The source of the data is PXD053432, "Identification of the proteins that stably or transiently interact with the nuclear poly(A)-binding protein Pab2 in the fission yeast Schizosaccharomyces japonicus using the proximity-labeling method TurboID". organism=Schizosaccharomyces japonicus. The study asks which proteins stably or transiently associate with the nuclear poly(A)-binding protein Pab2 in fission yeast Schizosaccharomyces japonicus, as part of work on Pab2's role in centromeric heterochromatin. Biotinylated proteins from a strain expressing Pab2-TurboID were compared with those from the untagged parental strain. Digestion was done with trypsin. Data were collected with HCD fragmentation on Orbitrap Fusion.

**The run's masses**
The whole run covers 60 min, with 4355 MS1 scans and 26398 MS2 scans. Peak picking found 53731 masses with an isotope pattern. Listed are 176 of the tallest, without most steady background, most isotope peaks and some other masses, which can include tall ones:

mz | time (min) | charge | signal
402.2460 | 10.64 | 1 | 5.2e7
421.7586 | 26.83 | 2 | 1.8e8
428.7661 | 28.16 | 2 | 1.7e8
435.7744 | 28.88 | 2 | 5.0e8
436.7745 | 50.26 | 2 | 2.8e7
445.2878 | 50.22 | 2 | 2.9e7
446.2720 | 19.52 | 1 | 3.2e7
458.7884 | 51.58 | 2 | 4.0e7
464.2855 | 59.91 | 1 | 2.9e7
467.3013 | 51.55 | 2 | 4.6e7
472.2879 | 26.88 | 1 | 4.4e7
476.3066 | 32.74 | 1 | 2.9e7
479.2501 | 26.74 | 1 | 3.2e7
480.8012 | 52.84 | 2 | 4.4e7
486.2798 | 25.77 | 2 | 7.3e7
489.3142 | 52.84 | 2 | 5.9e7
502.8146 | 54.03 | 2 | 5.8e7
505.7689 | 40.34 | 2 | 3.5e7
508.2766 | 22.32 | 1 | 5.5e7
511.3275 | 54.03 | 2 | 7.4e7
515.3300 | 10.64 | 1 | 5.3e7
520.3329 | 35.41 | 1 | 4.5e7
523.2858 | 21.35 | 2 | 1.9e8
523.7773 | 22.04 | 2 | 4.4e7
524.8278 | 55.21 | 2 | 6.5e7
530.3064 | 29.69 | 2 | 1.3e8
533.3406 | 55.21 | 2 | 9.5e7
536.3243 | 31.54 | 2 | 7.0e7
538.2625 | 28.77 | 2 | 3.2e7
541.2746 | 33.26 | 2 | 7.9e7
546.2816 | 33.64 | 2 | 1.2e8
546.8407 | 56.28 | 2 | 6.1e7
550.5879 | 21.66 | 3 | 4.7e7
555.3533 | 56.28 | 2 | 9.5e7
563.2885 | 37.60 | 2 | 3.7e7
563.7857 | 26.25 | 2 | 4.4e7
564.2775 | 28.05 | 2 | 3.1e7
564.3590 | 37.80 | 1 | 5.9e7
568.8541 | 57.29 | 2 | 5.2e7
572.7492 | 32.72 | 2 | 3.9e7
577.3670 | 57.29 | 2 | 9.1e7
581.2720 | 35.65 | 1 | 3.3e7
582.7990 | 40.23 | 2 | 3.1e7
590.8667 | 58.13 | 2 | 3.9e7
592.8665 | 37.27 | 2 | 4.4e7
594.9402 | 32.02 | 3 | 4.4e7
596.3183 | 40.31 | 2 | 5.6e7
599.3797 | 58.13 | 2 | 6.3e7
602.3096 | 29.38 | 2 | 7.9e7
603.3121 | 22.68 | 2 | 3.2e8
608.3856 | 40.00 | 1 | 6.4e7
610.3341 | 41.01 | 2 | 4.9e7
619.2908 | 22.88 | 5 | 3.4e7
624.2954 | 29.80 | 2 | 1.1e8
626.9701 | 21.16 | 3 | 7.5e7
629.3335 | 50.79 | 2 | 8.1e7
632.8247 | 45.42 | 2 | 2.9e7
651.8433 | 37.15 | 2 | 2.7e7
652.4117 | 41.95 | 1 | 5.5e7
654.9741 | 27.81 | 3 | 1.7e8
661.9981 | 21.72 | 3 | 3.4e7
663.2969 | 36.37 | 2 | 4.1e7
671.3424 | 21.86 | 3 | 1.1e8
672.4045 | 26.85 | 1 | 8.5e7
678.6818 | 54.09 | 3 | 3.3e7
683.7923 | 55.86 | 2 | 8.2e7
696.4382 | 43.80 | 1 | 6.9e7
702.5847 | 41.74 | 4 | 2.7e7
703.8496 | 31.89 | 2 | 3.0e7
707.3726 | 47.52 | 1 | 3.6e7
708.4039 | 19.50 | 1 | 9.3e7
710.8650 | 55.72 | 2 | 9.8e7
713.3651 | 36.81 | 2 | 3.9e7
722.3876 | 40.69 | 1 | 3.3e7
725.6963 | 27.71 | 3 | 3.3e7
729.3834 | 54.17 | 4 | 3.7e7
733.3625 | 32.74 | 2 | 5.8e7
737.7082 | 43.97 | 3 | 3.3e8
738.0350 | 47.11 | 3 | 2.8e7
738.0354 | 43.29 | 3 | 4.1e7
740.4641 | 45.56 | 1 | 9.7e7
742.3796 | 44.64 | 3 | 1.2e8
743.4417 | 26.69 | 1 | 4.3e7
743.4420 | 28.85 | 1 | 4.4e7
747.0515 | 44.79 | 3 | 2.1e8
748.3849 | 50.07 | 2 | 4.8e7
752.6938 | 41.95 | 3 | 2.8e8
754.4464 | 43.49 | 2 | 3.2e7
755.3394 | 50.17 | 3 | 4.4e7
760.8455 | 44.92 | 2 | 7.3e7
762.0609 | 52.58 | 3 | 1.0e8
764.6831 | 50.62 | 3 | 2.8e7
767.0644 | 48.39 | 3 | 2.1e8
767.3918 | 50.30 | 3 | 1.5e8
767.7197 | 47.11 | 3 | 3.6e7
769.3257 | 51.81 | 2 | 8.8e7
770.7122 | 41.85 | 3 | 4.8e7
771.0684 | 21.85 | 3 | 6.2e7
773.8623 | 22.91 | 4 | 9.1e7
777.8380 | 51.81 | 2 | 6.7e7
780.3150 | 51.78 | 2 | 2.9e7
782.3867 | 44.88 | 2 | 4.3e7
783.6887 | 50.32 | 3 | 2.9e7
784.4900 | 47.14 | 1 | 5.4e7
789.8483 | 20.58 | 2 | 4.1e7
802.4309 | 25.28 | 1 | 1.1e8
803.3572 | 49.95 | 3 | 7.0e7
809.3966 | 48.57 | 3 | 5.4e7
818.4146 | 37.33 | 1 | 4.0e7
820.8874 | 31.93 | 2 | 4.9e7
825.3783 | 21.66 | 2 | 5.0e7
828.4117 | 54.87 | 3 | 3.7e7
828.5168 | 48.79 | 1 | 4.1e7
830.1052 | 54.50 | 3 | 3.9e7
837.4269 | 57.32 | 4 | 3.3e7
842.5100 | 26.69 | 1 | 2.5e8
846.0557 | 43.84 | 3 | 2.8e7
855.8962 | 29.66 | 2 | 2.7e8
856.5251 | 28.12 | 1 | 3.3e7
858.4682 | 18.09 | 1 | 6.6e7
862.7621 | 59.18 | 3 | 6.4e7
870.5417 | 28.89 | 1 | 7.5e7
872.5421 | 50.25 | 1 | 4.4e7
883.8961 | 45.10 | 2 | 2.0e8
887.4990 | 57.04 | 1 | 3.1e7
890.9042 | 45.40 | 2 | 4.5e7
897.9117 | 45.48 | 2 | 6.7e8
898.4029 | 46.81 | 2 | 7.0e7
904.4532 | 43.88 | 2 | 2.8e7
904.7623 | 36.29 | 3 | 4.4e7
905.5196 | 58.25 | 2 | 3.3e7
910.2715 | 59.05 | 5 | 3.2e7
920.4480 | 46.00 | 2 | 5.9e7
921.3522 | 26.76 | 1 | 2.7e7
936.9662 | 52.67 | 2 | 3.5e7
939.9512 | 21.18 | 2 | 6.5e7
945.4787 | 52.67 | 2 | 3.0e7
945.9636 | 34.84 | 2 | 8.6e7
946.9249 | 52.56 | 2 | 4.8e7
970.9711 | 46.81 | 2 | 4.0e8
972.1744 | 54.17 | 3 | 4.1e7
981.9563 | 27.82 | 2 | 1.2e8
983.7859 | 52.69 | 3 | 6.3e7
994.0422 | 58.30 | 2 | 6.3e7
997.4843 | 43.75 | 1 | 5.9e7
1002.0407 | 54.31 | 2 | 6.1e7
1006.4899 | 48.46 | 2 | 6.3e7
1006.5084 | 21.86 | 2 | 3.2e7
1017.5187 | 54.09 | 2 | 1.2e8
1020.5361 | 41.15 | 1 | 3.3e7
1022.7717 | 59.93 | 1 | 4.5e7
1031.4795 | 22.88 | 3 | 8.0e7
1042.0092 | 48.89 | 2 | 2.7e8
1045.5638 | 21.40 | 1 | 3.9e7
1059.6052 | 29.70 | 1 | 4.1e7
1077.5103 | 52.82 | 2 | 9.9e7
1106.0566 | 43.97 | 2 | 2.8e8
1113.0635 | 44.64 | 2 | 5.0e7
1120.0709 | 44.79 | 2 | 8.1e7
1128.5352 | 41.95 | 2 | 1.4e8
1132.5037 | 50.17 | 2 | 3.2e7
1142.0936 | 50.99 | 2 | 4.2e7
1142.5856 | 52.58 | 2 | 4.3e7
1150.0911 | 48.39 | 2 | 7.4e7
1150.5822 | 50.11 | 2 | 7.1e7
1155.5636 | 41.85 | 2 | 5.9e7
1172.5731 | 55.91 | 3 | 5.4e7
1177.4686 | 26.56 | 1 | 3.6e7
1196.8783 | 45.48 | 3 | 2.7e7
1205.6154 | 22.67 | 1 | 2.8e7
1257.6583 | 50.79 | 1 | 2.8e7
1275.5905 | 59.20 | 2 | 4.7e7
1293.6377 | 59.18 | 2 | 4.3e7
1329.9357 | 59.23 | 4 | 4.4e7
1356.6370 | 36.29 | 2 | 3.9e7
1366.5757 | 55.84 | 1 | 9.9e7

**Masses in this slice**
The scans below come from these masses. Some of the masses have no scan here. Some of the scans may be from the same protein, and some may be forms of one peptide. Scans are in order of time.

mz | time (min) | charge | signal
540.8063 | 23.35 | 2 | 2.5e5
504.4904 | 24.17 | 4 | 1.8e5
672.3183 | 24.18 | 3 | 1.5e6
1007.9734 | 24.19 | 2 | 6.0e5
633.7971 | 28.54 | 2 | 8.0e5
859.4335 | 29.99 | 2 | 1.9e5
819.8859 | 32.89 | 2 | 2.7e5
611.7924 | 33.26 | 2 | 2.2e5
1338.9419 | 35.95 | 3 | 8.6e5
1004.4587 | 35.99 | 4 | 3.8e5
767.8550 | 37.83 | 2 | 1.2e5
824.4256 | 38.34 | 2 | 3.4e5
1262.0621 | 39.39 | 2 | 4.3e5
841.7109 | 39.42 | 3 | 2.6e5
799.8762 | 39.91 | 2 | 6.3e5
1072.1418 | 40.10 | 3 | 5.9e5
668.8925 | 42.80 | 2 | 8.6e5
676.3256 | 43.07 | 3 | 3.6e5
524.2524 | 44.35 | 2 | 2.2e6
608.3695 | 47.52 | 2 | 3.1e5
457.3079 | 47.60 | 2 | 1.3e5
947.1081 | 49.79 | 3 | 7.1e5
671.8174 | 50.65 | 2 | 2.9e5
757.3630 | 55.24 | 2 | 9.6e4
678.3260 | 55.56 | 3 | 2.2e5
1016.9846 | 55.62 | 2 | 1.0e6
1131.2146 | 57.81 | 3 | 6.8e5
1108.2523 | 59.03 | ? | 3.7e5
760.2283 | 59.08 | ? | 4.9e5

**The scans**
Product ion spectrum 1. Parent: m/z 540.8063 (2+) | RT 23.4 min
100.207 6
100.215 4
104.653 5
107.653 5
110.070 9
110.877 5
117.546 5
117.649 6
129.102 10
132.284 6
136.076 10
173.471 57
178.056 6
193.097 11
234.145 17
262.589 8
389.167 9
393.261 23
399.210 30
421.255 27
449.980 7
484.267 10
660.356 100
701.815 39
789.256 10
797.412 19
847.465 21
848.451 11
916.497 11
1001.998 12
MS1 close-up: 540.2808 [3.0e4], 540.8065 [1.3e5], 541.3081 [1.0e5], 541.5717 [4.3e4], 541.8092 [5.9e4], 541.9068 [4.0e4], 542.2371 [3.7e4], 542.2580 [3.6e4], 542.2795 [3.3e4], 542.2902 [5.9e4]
Marked peaks:
  110.070 Imm-H
  129.102 y1-18
  234.145 y2
  393.261 a4
  399.210 y7^2
  421.255 b4
  484.267 y9^2
  660.356 y6
  797.412 y7
  847.465 b8
  916.497 b9-18
Candidates, best first:
1. LGLHPSEISK (90%)
Source protein: CCT-theta (cct8, B6JVN2)

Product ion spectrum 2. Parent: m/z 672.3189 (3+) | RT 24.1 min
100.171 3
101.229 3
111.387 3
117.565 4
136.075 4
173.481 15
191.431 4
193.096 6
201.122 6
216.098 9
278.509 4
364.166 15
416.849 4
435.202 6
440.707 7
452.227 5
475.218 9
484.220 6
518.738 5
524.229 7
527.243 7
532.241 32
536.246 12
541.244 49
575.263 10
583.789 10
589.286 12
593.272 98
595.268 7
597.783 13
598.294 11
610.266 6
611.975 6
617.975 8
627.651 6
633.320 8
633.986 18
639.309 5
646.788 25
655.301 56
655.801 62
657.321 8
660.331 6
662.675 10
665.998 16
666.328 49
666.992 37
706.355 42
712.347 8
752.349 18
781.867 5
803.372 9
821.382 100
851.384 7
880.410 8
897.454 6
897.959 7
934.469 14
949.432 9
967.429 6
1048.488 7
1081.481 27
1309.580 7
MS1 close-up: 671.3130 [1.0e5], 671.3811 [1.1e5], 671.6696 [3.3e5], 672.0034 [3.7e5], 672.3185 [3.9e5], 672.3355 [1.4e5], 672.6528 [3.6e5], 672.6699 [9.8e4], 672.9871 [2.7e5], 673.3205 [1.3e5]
Marked peaks:
  136.075 Imm-Y
  216.098 b2
  364.166 y3
  435.202 y4
  440.707 b8^2
  452.227 b4
  475.218 b9-18^2
  484.220 b9^2
  532.241 b10-18^2
  536.246 y5
  541.244 b10^2
  575.263 y6-18
  589.286 b5
  593.272 y6
  597.783 b11^2
  646.788 b12-17^2
  655.301 b12^2
  655.801 b12^2 13C
  706.355 y7
  752.349 b6
  781.867 b15-18^2
  803.372 y8-18
  821.382 y8
  880.410 b8
  934.469 y9
  949.432 b9-18
  967.429 b9
  1081.481 b10
  1309.580 b12
Candidates, best first:
1. TNVHHYAGSNIDLGTAC[Carbamidomethyl]GK (99%)
Source protein: 60S ribosomal protein L30 (rpl30, B6K433)

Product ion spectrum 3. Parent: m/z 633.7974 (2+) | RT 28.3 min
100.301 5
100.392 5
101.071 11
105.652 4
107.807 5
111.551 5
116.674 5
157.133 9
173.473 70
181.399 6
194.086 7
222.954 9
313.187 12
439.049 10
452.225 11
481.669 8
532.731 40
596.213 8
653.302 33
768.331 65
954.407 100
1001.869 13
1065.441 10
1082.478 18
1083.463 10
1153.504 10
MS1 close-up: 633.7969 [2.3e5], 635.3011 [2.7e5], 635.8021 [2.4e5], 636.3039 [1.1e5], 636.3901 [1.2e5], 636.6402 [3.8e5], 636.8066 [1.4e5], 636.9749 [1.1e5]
Marked peaks:
  101.071 Imm-Q
  157.133 a2
  313.187 b3
  452.225 y3
  532.731 y8-18^2
  653.302 y5
  768.331 y6
  954.407 y7
  1065.441 y8-17
  1153.504 y9
Candidates, best first:
1. LAQWDSNYNR (99%)
Source protein: Fungal protein (wwm1, B6K367)

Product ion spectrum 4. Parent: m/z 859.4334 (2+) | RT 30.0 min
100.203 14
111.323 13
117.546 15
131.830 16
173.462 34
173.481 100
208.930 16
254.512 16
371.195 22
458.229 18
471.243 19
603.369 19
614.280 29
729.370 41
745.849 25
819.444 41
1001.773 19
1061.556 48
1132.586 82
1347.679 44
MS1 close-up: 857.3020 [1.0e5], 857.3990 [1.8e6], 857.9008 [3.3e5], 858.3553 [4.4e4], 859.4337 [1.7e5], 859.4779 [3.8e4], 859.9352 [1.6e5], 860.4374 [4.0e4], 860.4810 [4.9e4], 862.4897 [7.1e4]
Marked peaks:
  371.195 b3
  458.229 b4
  603.369 y5
  729.370 y13-18^2
  819.444 y7
  1061.556 y9
  1132.586 y10
  1347.679 y12
Candidates, best first:
1. LEQSQANQSETELLK (90%)
Source protein: Fungal protein (saf2, B6K5J3)

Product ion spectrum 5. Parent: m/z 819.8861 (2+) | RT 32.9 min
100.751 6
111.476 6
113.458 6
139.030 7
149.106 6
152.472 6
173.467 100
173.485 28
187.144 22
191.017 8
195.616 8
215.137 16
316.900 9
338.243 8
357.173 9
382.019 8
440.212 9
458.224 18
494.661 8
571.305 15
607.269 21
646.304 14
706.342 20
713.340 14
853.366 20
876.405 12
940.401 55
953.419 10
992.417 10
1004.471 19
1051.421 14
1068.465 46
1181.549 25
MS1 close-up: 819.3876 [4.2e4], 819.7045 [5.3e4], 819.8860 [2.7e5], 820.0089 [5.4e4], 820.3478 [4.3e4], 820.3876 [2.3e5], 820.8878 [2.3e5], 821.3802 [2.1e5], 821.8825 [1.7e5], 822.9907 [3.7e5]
Marked peaks:
  187.144 a2
  215.137 b2
  440.212 b4-18
  458.224 b4
  571.305 b5
  607.269 y5
  646.304 y11-18^2
  706.342 y6
  853.366 y7
  876.405 y8-64
  940.401 y8
  1004.471 y9-64
  1051.421 y9-17
  1068.465 y9
  1181.549 y10
Candidates, best first:
1. TIDQLQSM[Oxidation]VDESTR (99%)
Source protein: Delta-1-pyrroline-5-carboxylate reductase (pro3, B6JXI1)

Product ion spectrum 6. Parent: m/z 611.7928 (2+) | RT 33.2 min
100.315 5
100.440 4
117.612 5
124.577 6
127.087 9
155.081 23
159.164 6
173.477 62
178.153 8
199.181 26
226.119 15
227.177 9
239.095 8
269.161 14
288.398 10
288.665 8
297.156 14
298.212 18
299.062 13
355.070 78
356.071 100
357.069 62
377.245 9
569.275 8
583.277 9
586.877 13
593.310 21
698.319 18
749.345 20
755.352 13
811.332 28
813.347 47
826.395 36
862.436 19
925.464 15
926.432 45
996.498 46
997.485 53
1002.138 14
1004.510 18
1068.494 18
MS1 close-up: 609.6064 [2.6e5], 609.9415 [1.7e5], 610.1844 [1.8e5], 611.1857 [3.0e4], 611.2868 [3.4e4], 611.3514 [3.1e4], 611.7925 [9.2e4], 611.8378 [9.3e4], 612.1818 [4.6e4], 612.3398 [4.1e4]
Marked peaks:
  127.087 a2
  155.081 b2
  226.119 b3
  269.161 a4
  297.156 b4
  569.275 y4
  583.277 y10^2
  698.319 y5
  749.345 y6-64
  813.347 y6
  862.436 y7-64
  926.432 y7
  1004.510 y9-64
  1068.494 y9
Candidates, best first:
1. GPAALDEFM[Oxidation]QK (99%)
Source protein: Glucose-6-phosphate 1-dehydrogenase (zwf1, B6K233)

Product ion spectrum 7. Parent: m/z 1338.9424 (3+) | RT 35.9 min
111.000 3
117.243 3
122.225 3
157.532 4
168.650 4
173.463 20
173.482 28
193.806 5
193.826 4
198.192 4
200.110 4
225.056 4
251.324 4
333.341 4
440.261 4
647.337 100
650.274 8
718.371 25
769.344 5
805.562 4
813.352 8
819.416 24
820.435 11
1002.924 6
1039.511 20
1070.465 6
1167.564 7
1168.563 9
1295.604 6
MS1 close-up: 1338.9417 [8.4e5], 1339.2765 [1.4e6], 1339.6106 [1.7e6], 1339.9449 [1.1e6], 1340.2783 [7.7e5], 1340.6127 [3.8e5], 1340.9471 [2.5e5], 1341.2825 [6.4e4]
Marked peaks:
  647.337 y6
  650.274 b6
  718.371 y7
  813.352 b7
  819.416 y8
  1039.511 y10
  1167.564 y11
  1168.563 y11 13C
  1295.604 y12
Candidates, best first:
1. GVSDQYYQQQQQQQQQTQFYNTQQGYTAPSTQSK (60%)
Source protein: Fungal protein (wwm1, B6K367), if the peptide is right

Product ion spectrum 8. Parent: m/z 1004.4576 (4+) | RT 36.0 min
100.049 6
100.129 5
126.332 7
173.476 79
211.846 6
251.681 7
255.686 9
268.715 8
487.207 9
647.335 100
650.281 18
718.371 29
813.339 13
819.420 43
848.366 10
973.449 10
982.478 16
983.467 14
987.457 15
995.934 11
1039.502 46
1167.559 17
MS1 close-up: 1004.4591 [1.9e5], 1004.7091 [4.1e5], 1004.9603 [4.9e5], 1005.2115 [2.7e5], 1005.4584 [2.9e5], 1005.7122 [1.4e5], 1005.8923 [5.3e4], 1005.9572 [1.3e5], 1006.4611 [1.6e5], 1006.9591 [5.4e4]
Marked peaks:
  487.207 b5
  647.335 y6
  650.281 b6
  718.371 y7
  813.339 b7
  819.420 y8
  982.478 y9
  1039.502 y10
  1167.559 y11
Candidates, best first:
1. GVSDQYYQQQQQQQQQTQFYNTQQGYTAPSTQSK (90%)
Source protein: Fungal protein (wwm1, B6K367)

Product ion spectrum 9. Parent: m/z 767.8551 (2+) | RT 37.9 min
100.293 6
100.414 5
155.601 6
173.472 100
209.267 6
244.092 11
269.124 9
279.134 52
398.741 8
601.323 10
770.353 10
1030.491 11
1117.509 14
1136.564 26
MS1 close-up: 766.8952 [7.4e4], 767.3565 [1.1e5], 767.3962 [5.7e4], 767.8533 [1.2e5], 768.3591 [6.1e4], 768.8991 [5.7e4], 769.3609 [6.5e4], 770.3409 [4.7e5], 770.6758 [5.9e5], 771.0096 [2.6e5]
Marked peaks:
  601.323 y5
  1030.491 y8
  1117.509 y9
Candidates, best first:
1. TNTTSWENPLDEK (90%)
Source protein: Fungal protein (saf2, B6K5J3)

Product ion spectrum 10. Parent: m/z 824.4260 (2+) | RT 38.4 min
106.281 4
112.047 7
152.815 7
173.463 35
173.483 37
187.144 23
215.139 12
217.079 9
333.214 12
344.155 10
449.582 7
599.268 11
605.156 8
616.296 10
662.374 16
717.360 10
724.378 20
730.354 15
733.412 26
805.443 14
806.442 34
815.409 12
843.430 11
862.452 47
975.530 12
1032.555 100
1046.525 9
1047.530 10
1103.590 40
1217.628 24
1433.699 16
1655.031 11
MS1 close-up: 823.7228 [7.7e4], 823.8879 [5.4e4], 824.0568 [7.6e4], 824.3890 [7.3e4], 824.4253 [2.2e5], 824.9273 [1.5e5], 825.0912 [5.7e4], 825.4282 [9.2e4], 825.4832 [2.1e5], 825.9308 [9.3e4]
Marked peaks:
  187.144 a2
  215.139 b2
  333.214 y3
  599.268 b6-17
  616.296 b6
  662.374 y6
  717.360 y14^2
  733.412 y7
  815.409 precursor-18^2
  862.452 y8
  975.530 y9
  1032.555 y10
  1103.590 y11
  1217.628 y12
  1433.699 y14
Candidates, best first:
1. TLSENAGLEATDIVSK (99%)
Source protein: CCT-theta (cct8, B6JVN2)

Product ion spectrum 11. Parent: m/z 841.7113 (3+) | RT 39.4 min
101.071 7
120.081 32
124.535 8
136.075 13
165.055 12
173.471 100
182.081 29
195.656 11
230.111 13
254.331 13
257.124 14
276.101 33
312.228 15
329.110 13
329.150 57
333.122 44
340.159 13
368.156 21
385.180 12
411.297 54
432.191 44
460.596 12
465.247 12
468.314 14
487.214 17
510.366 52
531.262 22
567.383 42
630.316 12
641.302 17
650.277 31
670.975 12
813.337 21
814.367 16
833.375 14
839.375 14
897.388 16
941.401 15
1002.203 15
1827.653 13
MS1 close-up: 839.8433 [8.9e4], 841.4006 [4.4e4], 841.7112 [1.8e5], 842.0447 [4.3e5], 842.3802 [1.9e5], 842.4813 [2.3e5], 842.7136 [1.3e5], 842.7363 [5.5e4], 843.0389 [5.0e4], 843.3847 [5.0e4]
Compared with scan 8, this peptide measures about 1491.69 Da lighter. The peaks in common include scan 8's b5, b6 and b7.
Marked peaks:
  101.071 Imm-Q
  120.081 Imm-F
  136.075 Imm-Y
  182.081 y1
  329.150 y2
  385.180 internal-QQQ
  487.214 b5
  650.277 b6
  813.337 b7
  814.367 y6
  941.401 b8
Candidates, best first:
1. GVSDQYYQQQQQQQQQTQFY (90%)
Source protein: Fungal protein (wwm1, B6K367)

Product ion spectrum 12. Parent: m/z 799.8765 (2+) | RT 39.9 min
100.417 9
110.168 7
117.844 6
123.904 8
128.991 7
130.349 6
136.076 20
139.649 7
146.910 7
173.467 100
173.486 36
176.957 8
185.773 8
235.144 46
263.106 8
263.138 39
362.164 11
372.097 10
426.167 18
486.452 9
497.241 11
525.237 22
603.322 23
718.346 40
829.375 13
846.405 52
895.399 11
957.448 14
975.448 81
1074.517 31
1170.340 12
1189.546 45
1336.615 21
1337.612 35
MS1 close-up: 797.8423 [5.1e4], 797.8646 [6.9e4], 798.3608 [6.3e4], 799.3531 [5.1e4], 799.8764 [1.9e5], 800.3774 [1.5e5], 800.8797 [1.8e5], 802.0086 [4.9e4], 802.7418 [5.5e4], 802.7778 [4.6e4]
Marked peaks:
  136.076 Imm-Y
  235.144 a2
  263.138 b2
  426.167 internal-YFD
  497.241 a4
  525.237 b4
  603.322 y6
  718.346 y7
  829.375 y8-17
  846.405 y8
  957.448 y9-18
  975.448 y9
  1074.517 y10
  1189.546 y11
  1336.615 y12
Candidates, best first:
1. VYFDVEQDGNSLGR (99%)
Source protein: Peptidyl-prolyl cis-trans isomerase (cyp4, B6K2E5)

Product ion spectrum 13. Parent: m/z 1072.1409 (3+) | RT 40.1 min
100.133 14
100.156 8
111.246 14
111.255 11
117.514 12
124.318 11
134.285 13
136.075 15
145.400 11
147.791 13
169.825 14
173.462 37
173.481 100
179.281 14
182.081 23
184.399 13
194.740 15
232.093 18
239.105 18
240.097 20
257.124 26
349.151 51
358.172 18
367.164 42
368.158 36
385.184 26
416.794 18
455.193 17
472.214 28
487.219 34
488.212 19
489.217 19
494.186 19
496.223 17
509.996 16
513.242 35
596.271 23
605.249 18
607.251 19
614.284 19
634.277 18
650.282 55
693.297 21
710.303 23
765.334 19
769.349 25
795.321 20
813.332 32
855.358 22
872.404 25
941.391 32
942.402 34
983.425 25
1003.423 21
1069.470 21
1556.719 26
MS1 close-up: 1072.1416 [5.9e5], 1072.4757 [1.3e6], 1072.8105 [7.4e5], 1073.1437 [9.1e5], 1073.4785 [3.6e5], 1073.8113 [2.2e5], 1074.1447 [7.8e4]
Against scan 11, the neutral mass is about 691.29 Da heavier. The peaks in common include scan 11's b5, b6, b7, b8 and y1.
Marked peaks:
  136.075 Imm-Y
  182.081 y1
  239.105 y2
  349.151 y3-18
  358.172 internal-QQT
  367.164 y3
  385.184 internal-QQQ
  455.193 internal-QYY
  487.219 b5
  513.242 internal-QQQQ
  596.271 y5
  650.282 b6
  693.297 y6-17
  710.303 y6
  795.321 b7-18
  813.332 b7
  855.358 y7-18
  941.391 b8
  942.402 b8 13C
  1003.423 y8-17
  1069.470 b9
Candidates, best first:
1. GVSDQYYQQQQQQQQQTQFYNTQQGY (90%)
Source protein: Fungal protein (wwm1, B6K367)

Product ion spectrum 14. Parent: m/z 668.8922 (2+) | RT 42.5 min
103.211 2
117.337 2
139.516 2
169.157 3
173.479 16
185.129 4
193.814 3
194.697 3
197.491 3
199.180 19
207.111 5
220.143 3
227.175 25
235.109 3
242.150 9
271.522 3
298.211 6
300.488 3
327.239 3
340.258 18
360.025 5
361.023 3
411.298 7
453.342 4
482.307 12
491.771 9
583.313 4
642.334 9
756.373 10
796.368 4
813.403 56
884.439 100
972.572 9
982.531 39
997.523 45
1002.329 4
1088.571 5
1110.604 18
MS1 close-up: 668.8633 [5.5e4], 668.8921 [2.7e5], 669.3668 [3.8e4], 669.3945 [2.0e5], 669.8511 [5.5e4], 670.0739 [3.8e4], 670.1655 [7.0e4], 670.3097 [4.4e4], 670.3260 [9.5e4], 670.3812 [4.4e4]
Marked peaks:
  185.129 internal-IA
  199.180 a2
  227.175 b2
  242.150 internal-IAG
  298.211 internal-IIA
  340.258 b3
  411.298 internal-IIIA
  453.342 b4
  482.307 y4
  642.334 y5
  756.373 y6
  796.368 y7-17
  813.403 y7
  884.439 y8
  997.523 y9
  1110.604 y10
Candidates, best first:
1. LIIIAGNC[Carbamidomethyl]PPLR (99%)
Source protein: 60S ribosomal protein L30 (rpl30, B6K433)

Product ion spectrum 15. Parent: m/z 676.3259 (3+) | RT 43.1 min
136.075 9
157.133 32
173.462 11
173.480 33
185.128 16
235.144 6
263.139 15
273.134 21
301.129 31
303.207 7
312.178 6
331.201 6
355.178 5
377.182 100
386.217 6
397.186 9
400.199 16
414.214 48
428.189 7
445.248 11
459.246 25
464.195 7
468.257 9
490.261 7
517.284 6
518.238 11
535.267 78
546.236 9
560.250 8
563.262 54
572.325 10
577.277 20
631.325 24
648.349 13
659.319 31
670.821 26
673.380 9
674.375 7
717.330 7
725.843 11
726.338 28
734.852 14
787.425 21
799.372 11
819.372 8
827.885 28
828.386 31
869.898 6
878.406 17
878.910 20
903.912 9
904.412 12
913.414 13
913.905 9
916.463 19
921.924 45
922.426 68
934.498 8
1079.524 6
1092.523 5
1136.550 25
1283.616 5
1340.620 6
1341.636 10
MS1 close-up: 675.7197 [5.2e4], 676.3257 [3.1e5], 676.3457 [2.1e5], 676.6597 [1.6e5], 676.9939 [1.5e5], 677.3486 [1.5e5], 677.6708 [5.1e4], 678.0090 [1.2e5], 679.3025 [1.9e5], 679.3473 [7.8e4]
Marked peaks:
  136.075 Imm-Y
  157.133 a2
  185.128 b2
  312.178 y2
  459.246 y3
  572.325 y4
  670.821 y11^2
  673.380 y5
  725.843 y12-18^2
  726.338 b8-18
  734.852 y12^2
  787.425 y6
  799.372 y13^2
  819.372 y14-17^2
  827.885 y14^2
  828.386 y14^2 13C
  869.898 y15-17^2
  878.406 y15^2
  878.910 y15^2 13C
  913.414 y16-17^2
  916.463 y7
  921.924 y16^2
  922.426 y16^2 13C
  1079.524 y8
  1136.550 y9
  1283.616 y10
Candidates, best first:
1. ALSTGEQGFGYENTIFHR (99%)
Source protein: Peptidyl-prolyl cis-trans isomerase (cyp4, B6K2E5)

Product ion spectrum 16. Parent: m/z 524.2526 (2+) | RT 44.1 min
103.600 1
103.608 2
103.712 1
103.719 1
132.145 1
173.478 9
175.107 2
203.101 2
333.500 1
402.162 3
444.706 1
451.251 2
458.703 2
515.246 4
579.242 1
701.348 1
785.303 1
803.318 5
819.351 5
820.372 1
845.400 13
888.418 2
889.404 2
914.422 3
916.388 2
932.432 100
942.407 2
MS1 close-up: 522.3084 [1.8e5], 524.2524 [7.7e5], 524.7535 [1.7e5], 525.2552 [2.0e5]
Marked peaks:
  515.246 precursor-18^2
  701.348 b6
  820.372 y7
Candidates, best first:
1. RADLMNGDR (45%)
Source protein: Deoxycytidylate deaminase (dcd1, B6K504), if the peptide is right

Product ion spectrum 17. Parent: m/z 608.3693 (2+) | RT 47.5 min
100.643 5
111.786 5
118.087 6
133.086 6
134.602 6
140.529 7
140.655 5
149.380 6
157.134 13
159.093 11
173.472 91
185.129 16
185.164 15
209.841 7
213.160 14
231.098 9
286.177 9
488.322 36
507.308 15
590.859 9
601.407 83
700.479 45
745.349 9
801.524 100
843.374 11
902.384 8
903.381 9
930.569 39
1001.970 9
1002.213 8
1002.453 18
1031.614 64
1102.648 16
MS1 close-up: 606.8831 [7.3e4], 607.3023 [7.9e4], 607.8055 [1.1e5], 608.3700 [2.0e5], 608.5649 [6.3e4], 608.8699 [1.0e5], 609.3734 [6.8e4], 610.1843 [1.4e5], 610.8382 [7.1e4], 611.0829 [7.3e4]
Marked peaks:
  157.134 a2
  185.129 b2
  185.164 internal-VL-28
  213.160 internal-VL
  231.098 internal-TE
  286.177 b3
  488.322 y4
  507.308 y9-18^2
  601.407 y5
  700.479 y6
  801.524 y7
  930.569 y8
  1031.614 y9
  1102.648 y10
Candidates, best first:
1. LATETVLTVLR (99%)
Source protein: CCT-theta (cct8, B6JVN2)

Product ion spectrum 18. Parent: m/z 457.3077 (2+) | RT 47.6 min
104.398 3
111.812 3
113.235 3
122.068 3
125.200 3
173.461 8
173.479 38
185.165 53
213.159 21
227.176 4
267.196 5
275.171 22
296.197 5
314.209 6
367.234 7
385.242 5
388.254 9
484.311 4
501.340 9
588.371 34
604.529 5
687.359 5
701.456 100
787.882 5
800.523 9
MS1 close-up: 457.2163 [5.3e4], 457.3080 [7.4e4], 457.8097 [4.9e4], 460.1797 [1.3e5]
Marked peaks:
  185.165 a2
  213.159 b2
  227.176 internal-IL
  275.171 y3
  296.197 internal-LSI-18
  314.209 internal-LSI
  385.242 internal-SILA
  388.254 y4
  484.311 y5-17
  501.340 y5
  588.371 y6
  701.456 y7
  800.523 y8
Candidates, best first:
1. LVLSILAGK (99%)
Source protein: Delta-1-pyrroline-5-carboxylate reductase (pro3, B6JXI1)

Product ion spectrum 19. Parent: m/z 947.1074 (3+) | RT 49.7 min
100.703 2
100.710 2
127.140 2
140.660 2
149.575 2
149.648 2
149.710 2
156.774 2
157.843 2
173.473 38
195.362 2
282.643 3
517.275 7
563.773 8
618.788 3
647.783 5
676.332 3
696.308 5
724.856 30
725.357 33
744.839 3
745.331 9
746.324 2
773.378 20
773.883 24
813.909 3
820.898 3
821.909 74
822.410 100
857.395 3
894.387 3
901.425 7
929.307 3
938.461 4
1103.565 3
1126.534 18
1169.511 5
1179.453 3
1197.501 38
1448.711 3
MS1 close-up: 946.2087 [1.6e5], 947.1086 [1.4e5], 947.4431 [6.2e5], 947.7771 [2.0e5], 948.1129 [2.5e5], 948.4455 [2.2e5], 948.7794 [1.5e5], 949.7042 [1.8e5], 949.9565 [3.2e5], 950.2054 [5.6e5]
Marked peaks:
  517.275 internal-PPPPQ
  563.773 y11^2
  647.783 b14^2
  676.332 y13^2
  696.308 b15^2
  724.856 y14^2
  725.357 y14^2 13C
  744.839 b16^2
  773.378 y15^2
  773.883 y15^2 13C
  821.909 y16^2
  822.410 y16^2 13C
  857.395 b18^2
  901.425 y9
  1126.534 y11
  1169.511 a13
  1197.501 b13
  1448.711 y14
Candidates, best first:
1. WTHPGGN[Deamidated]GGFGGAPPPPQPQGGFFGGGFR (50%)
Source protein: Fungal protein (wwm1, B6K367), if the peptide is right

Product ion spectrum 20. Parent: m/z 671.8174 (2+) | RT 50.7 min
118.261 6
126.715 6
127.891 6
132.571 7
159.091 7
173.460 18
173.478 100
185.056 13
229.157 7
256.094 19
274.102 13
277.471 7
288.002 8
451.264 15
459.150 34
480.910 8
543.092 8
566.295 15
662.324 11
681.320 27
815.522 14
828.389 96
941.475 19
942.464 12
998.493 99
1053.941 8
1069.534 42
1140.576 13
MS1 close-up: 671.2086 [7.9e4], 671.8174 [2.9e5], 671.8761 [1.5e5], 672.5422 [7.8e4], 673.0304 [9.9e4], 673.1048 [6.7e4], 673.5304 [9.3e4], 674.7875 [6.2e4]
Marked peaks:
  185.056 b2-18
  256.094 b3-18
  274.102 b3
  451.264 y3
  566.295 y4
  662.324 b7
  681.320 y5
  828.389 y6
  941.475 y7
  998.493 y8
  1069.534 y9
  1140.576 y10
Candidates, best first:
1. DSAAGLFDDIYR (99%)
Source protein: Glucose-6-phosphate 1-dehydrogenase (zwf1, B6K233)

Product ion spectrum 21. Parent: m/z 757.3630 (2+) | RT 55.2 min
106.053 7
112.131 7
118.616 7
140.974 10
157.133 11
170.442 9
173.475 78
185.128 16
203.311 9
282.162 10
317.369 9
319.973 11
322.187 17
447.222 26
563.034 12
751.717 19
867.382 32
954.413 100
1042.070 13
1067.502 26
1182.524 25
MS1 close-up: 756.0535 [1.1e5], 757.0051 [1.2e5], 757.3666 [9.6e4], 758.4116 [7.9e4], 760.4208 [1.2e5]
Marked peaks:
  157.133 a2
  185.128 b2
  322.187 y2
  447.222 b4
  867.382 y7
  954.413 y8
  1067.502 y9
  1182.524 y10
Candidates, best first:
1. ALFDISSDDIDFR (99%)
Source protein: Fungal protein (saf2, B6K5J3)

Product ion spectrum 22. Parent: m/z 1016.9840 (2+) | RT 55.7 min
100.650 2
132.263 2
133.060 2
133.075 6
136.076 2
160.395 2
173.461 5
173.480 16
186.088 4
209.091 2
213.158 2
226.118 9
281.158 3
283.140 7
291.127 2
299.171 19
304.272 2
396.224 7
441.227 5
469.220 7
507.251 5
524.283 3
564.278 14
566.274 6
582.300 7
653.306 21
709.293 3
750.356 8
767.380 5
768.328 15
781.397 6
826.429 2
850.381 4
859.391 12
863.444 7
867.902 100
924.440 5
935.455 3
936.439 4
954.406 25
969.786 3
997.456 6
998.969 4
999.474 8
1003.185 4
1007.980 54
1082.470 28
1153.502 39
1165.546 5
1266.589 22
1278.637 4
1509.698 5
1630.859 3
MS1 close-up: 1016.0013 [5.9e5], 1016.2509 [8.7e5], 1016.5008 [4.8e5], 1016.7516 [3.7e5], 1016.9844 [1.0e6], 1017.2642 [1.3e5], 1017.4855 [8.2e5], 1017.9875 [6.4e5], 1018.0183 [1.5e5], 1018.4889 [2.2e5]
Compared with scan 3, the neutral mass is about 766.37 Da heavier. The peaks in common include that scan's y5, y6, y7 and y9.
Marked peaks:
  136.076 Imm-Y
  186.088 b2
  226.118 internal-PQ
  281.158 b3-18
  283.140 internal-PQG
  299.171 b3
  396.224 b4
  469.220 internal-PQGW
  507.251 b5-17
  524.283 b5
  564.278 b6-17
  566.274 y4
  582.300 internal-PQGWL
  653.306 y5
  750.356 b7-17
  767.380 b7
  768.328 y6
  859.391 y14-17^2
  863.444 b8-17
  867.902 y14^2
  924.440 y15^2
  954.406 y7
  1007.980 precursor-18^2
  1082.470 y8
  1153.502 y9
  1266.589 y10
  1509.698 y12
Candidates, best first:
1. QGLPQGWLAQWDSNYNR (99%)
Source protein: Fungal protein (wwm1, B6K367)

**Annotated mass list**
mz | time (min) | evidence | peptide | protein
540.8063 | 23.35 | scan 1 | LGLHPSEISK | cct8
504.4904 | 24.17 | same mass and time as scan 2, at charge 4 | TNVHHYAGSNIDLGTAC[Carbamidomethyl]GK | rpl30
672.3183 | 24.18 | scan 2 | TNVHHYAGSNIDLGTAC[Carbamidomethyl]GK | rpl30
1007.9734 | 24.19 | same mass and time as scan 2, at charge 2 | TNVHHYAGSNIDLGTAC[Carbamidomethyl]GK | rpl30
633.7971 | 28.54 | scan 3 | LAQWDSNYNR | wwm1
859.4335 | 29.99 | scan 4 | LEQSQANQSETELLK | saf2
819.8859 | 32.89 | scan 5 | TIDQLQSM[Oxidation]VDESTR | pro3
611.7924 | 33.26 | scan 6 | GPAALDEFM[Oxidation]QK | zwf1
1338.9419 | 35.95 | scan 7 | GVSDQYYQQQQQQQQQTQFYNTQQGYTAPSTQSK (uncertain) | wwm1, if the peptide is right
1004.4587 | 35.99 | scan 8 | GVSDQYYQQQQQQQQQTQFYNTQQGYTAPSTQSK | wwm1
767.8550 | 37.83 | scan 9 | TNTTSWENPLDEK | saf2
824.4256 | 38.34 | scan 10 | TLSENAGLEATDIVSK | cct8
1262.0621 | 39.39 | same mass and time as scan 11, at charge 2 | GVSDQYYQQQQQQQQQTQFY | wwm1
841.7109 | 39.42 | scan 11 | GVSDQYYQQQQQQQQQTQFY | wwm1
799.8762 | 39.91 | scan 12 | VYFDVEQDGNSLGR | cyp4
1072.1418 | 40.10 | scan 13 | GVSDQYYQQQQQQQQQTQFYNTQQGY | wwm1
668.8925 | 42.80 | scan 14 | LIIIAGNC[Carbamidomethyl]PPLR | rpl30
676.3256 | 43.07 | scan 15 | ALSTGEQGFGYENTIFHR | cyp4
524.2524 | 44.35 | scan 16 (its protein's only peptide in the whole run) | RADLMNGDR (only a guess) | dcd1, if the peptide is right (rests on one peptide)
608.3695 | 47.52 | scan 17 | LATETVLTVLR | cct8
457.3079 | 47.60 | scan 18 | LVLSILAGK | pro3
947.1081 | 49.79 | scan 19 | WTHPGGN[Deamidated]GGFGGAPPPPQPQGGFFGGGFR (only a guess) | wwm1, if the peptide is right
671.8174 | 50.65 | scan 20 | DSAAGLFDDIYR | zwf1
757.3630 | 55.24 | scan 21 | ALFDISSDDIDFR | saf2
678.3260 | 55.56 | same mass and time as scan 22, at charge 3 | QGLPQGWLAQWDSNYNR | wwm1
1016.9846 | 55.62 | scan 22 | QGLPQGWLAQWDSNYNR | wwm1
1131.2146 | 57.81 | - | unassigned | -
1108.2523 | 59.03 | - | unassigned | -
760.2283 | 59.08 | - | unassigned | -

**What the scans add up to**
- Scans 1, 10 and 17: 3 peptides of CCT-theta (cct8, B6JVN2). These scans cover residues 120-129, 451-466 and 511-521 of its 546 residues.
- Scans 2 and 14: 2 peptides of 60S ribosomal protein L30 (rpl30, B6K433). These scans cover residues 47-58 and 71-89 of its 109 residues.
- Scans 3, 8, 11, 13 and 22: 5 peptides of Fungal protein (wwm1, B6K367). These scans cover residues 7-23 and 67-100 of its 227 residues. Scans 7 and 19 may belong here too.
- Scans 4, 9 and 21: 3 peptides of Fungal protein (saf2, B6K5J3). These scans cover residues 72-86, 181-193 and 283-295 of its 302 residues.
- Scans 5 and 18: 2 peptides of Delta-1-pyrroline-5-carboxylate reductase (pro3, B6JXI1). These scans cover residues 106-128 of its 321 residues.
- Scans 6 and 20: 2 peptides of Glucose-6-phosphate 1-dehydrogenase (zwf1, B6K233). These scans cover residues 355-366 and 467-477 of its 497 residues.
- Scans 12 and 15: 2 peptides of Peptidyl-prolyl cis-trans isomerase (cyp4, B6K2E5). These scans cover residues 29-42 and 61-78 of its 206 residues.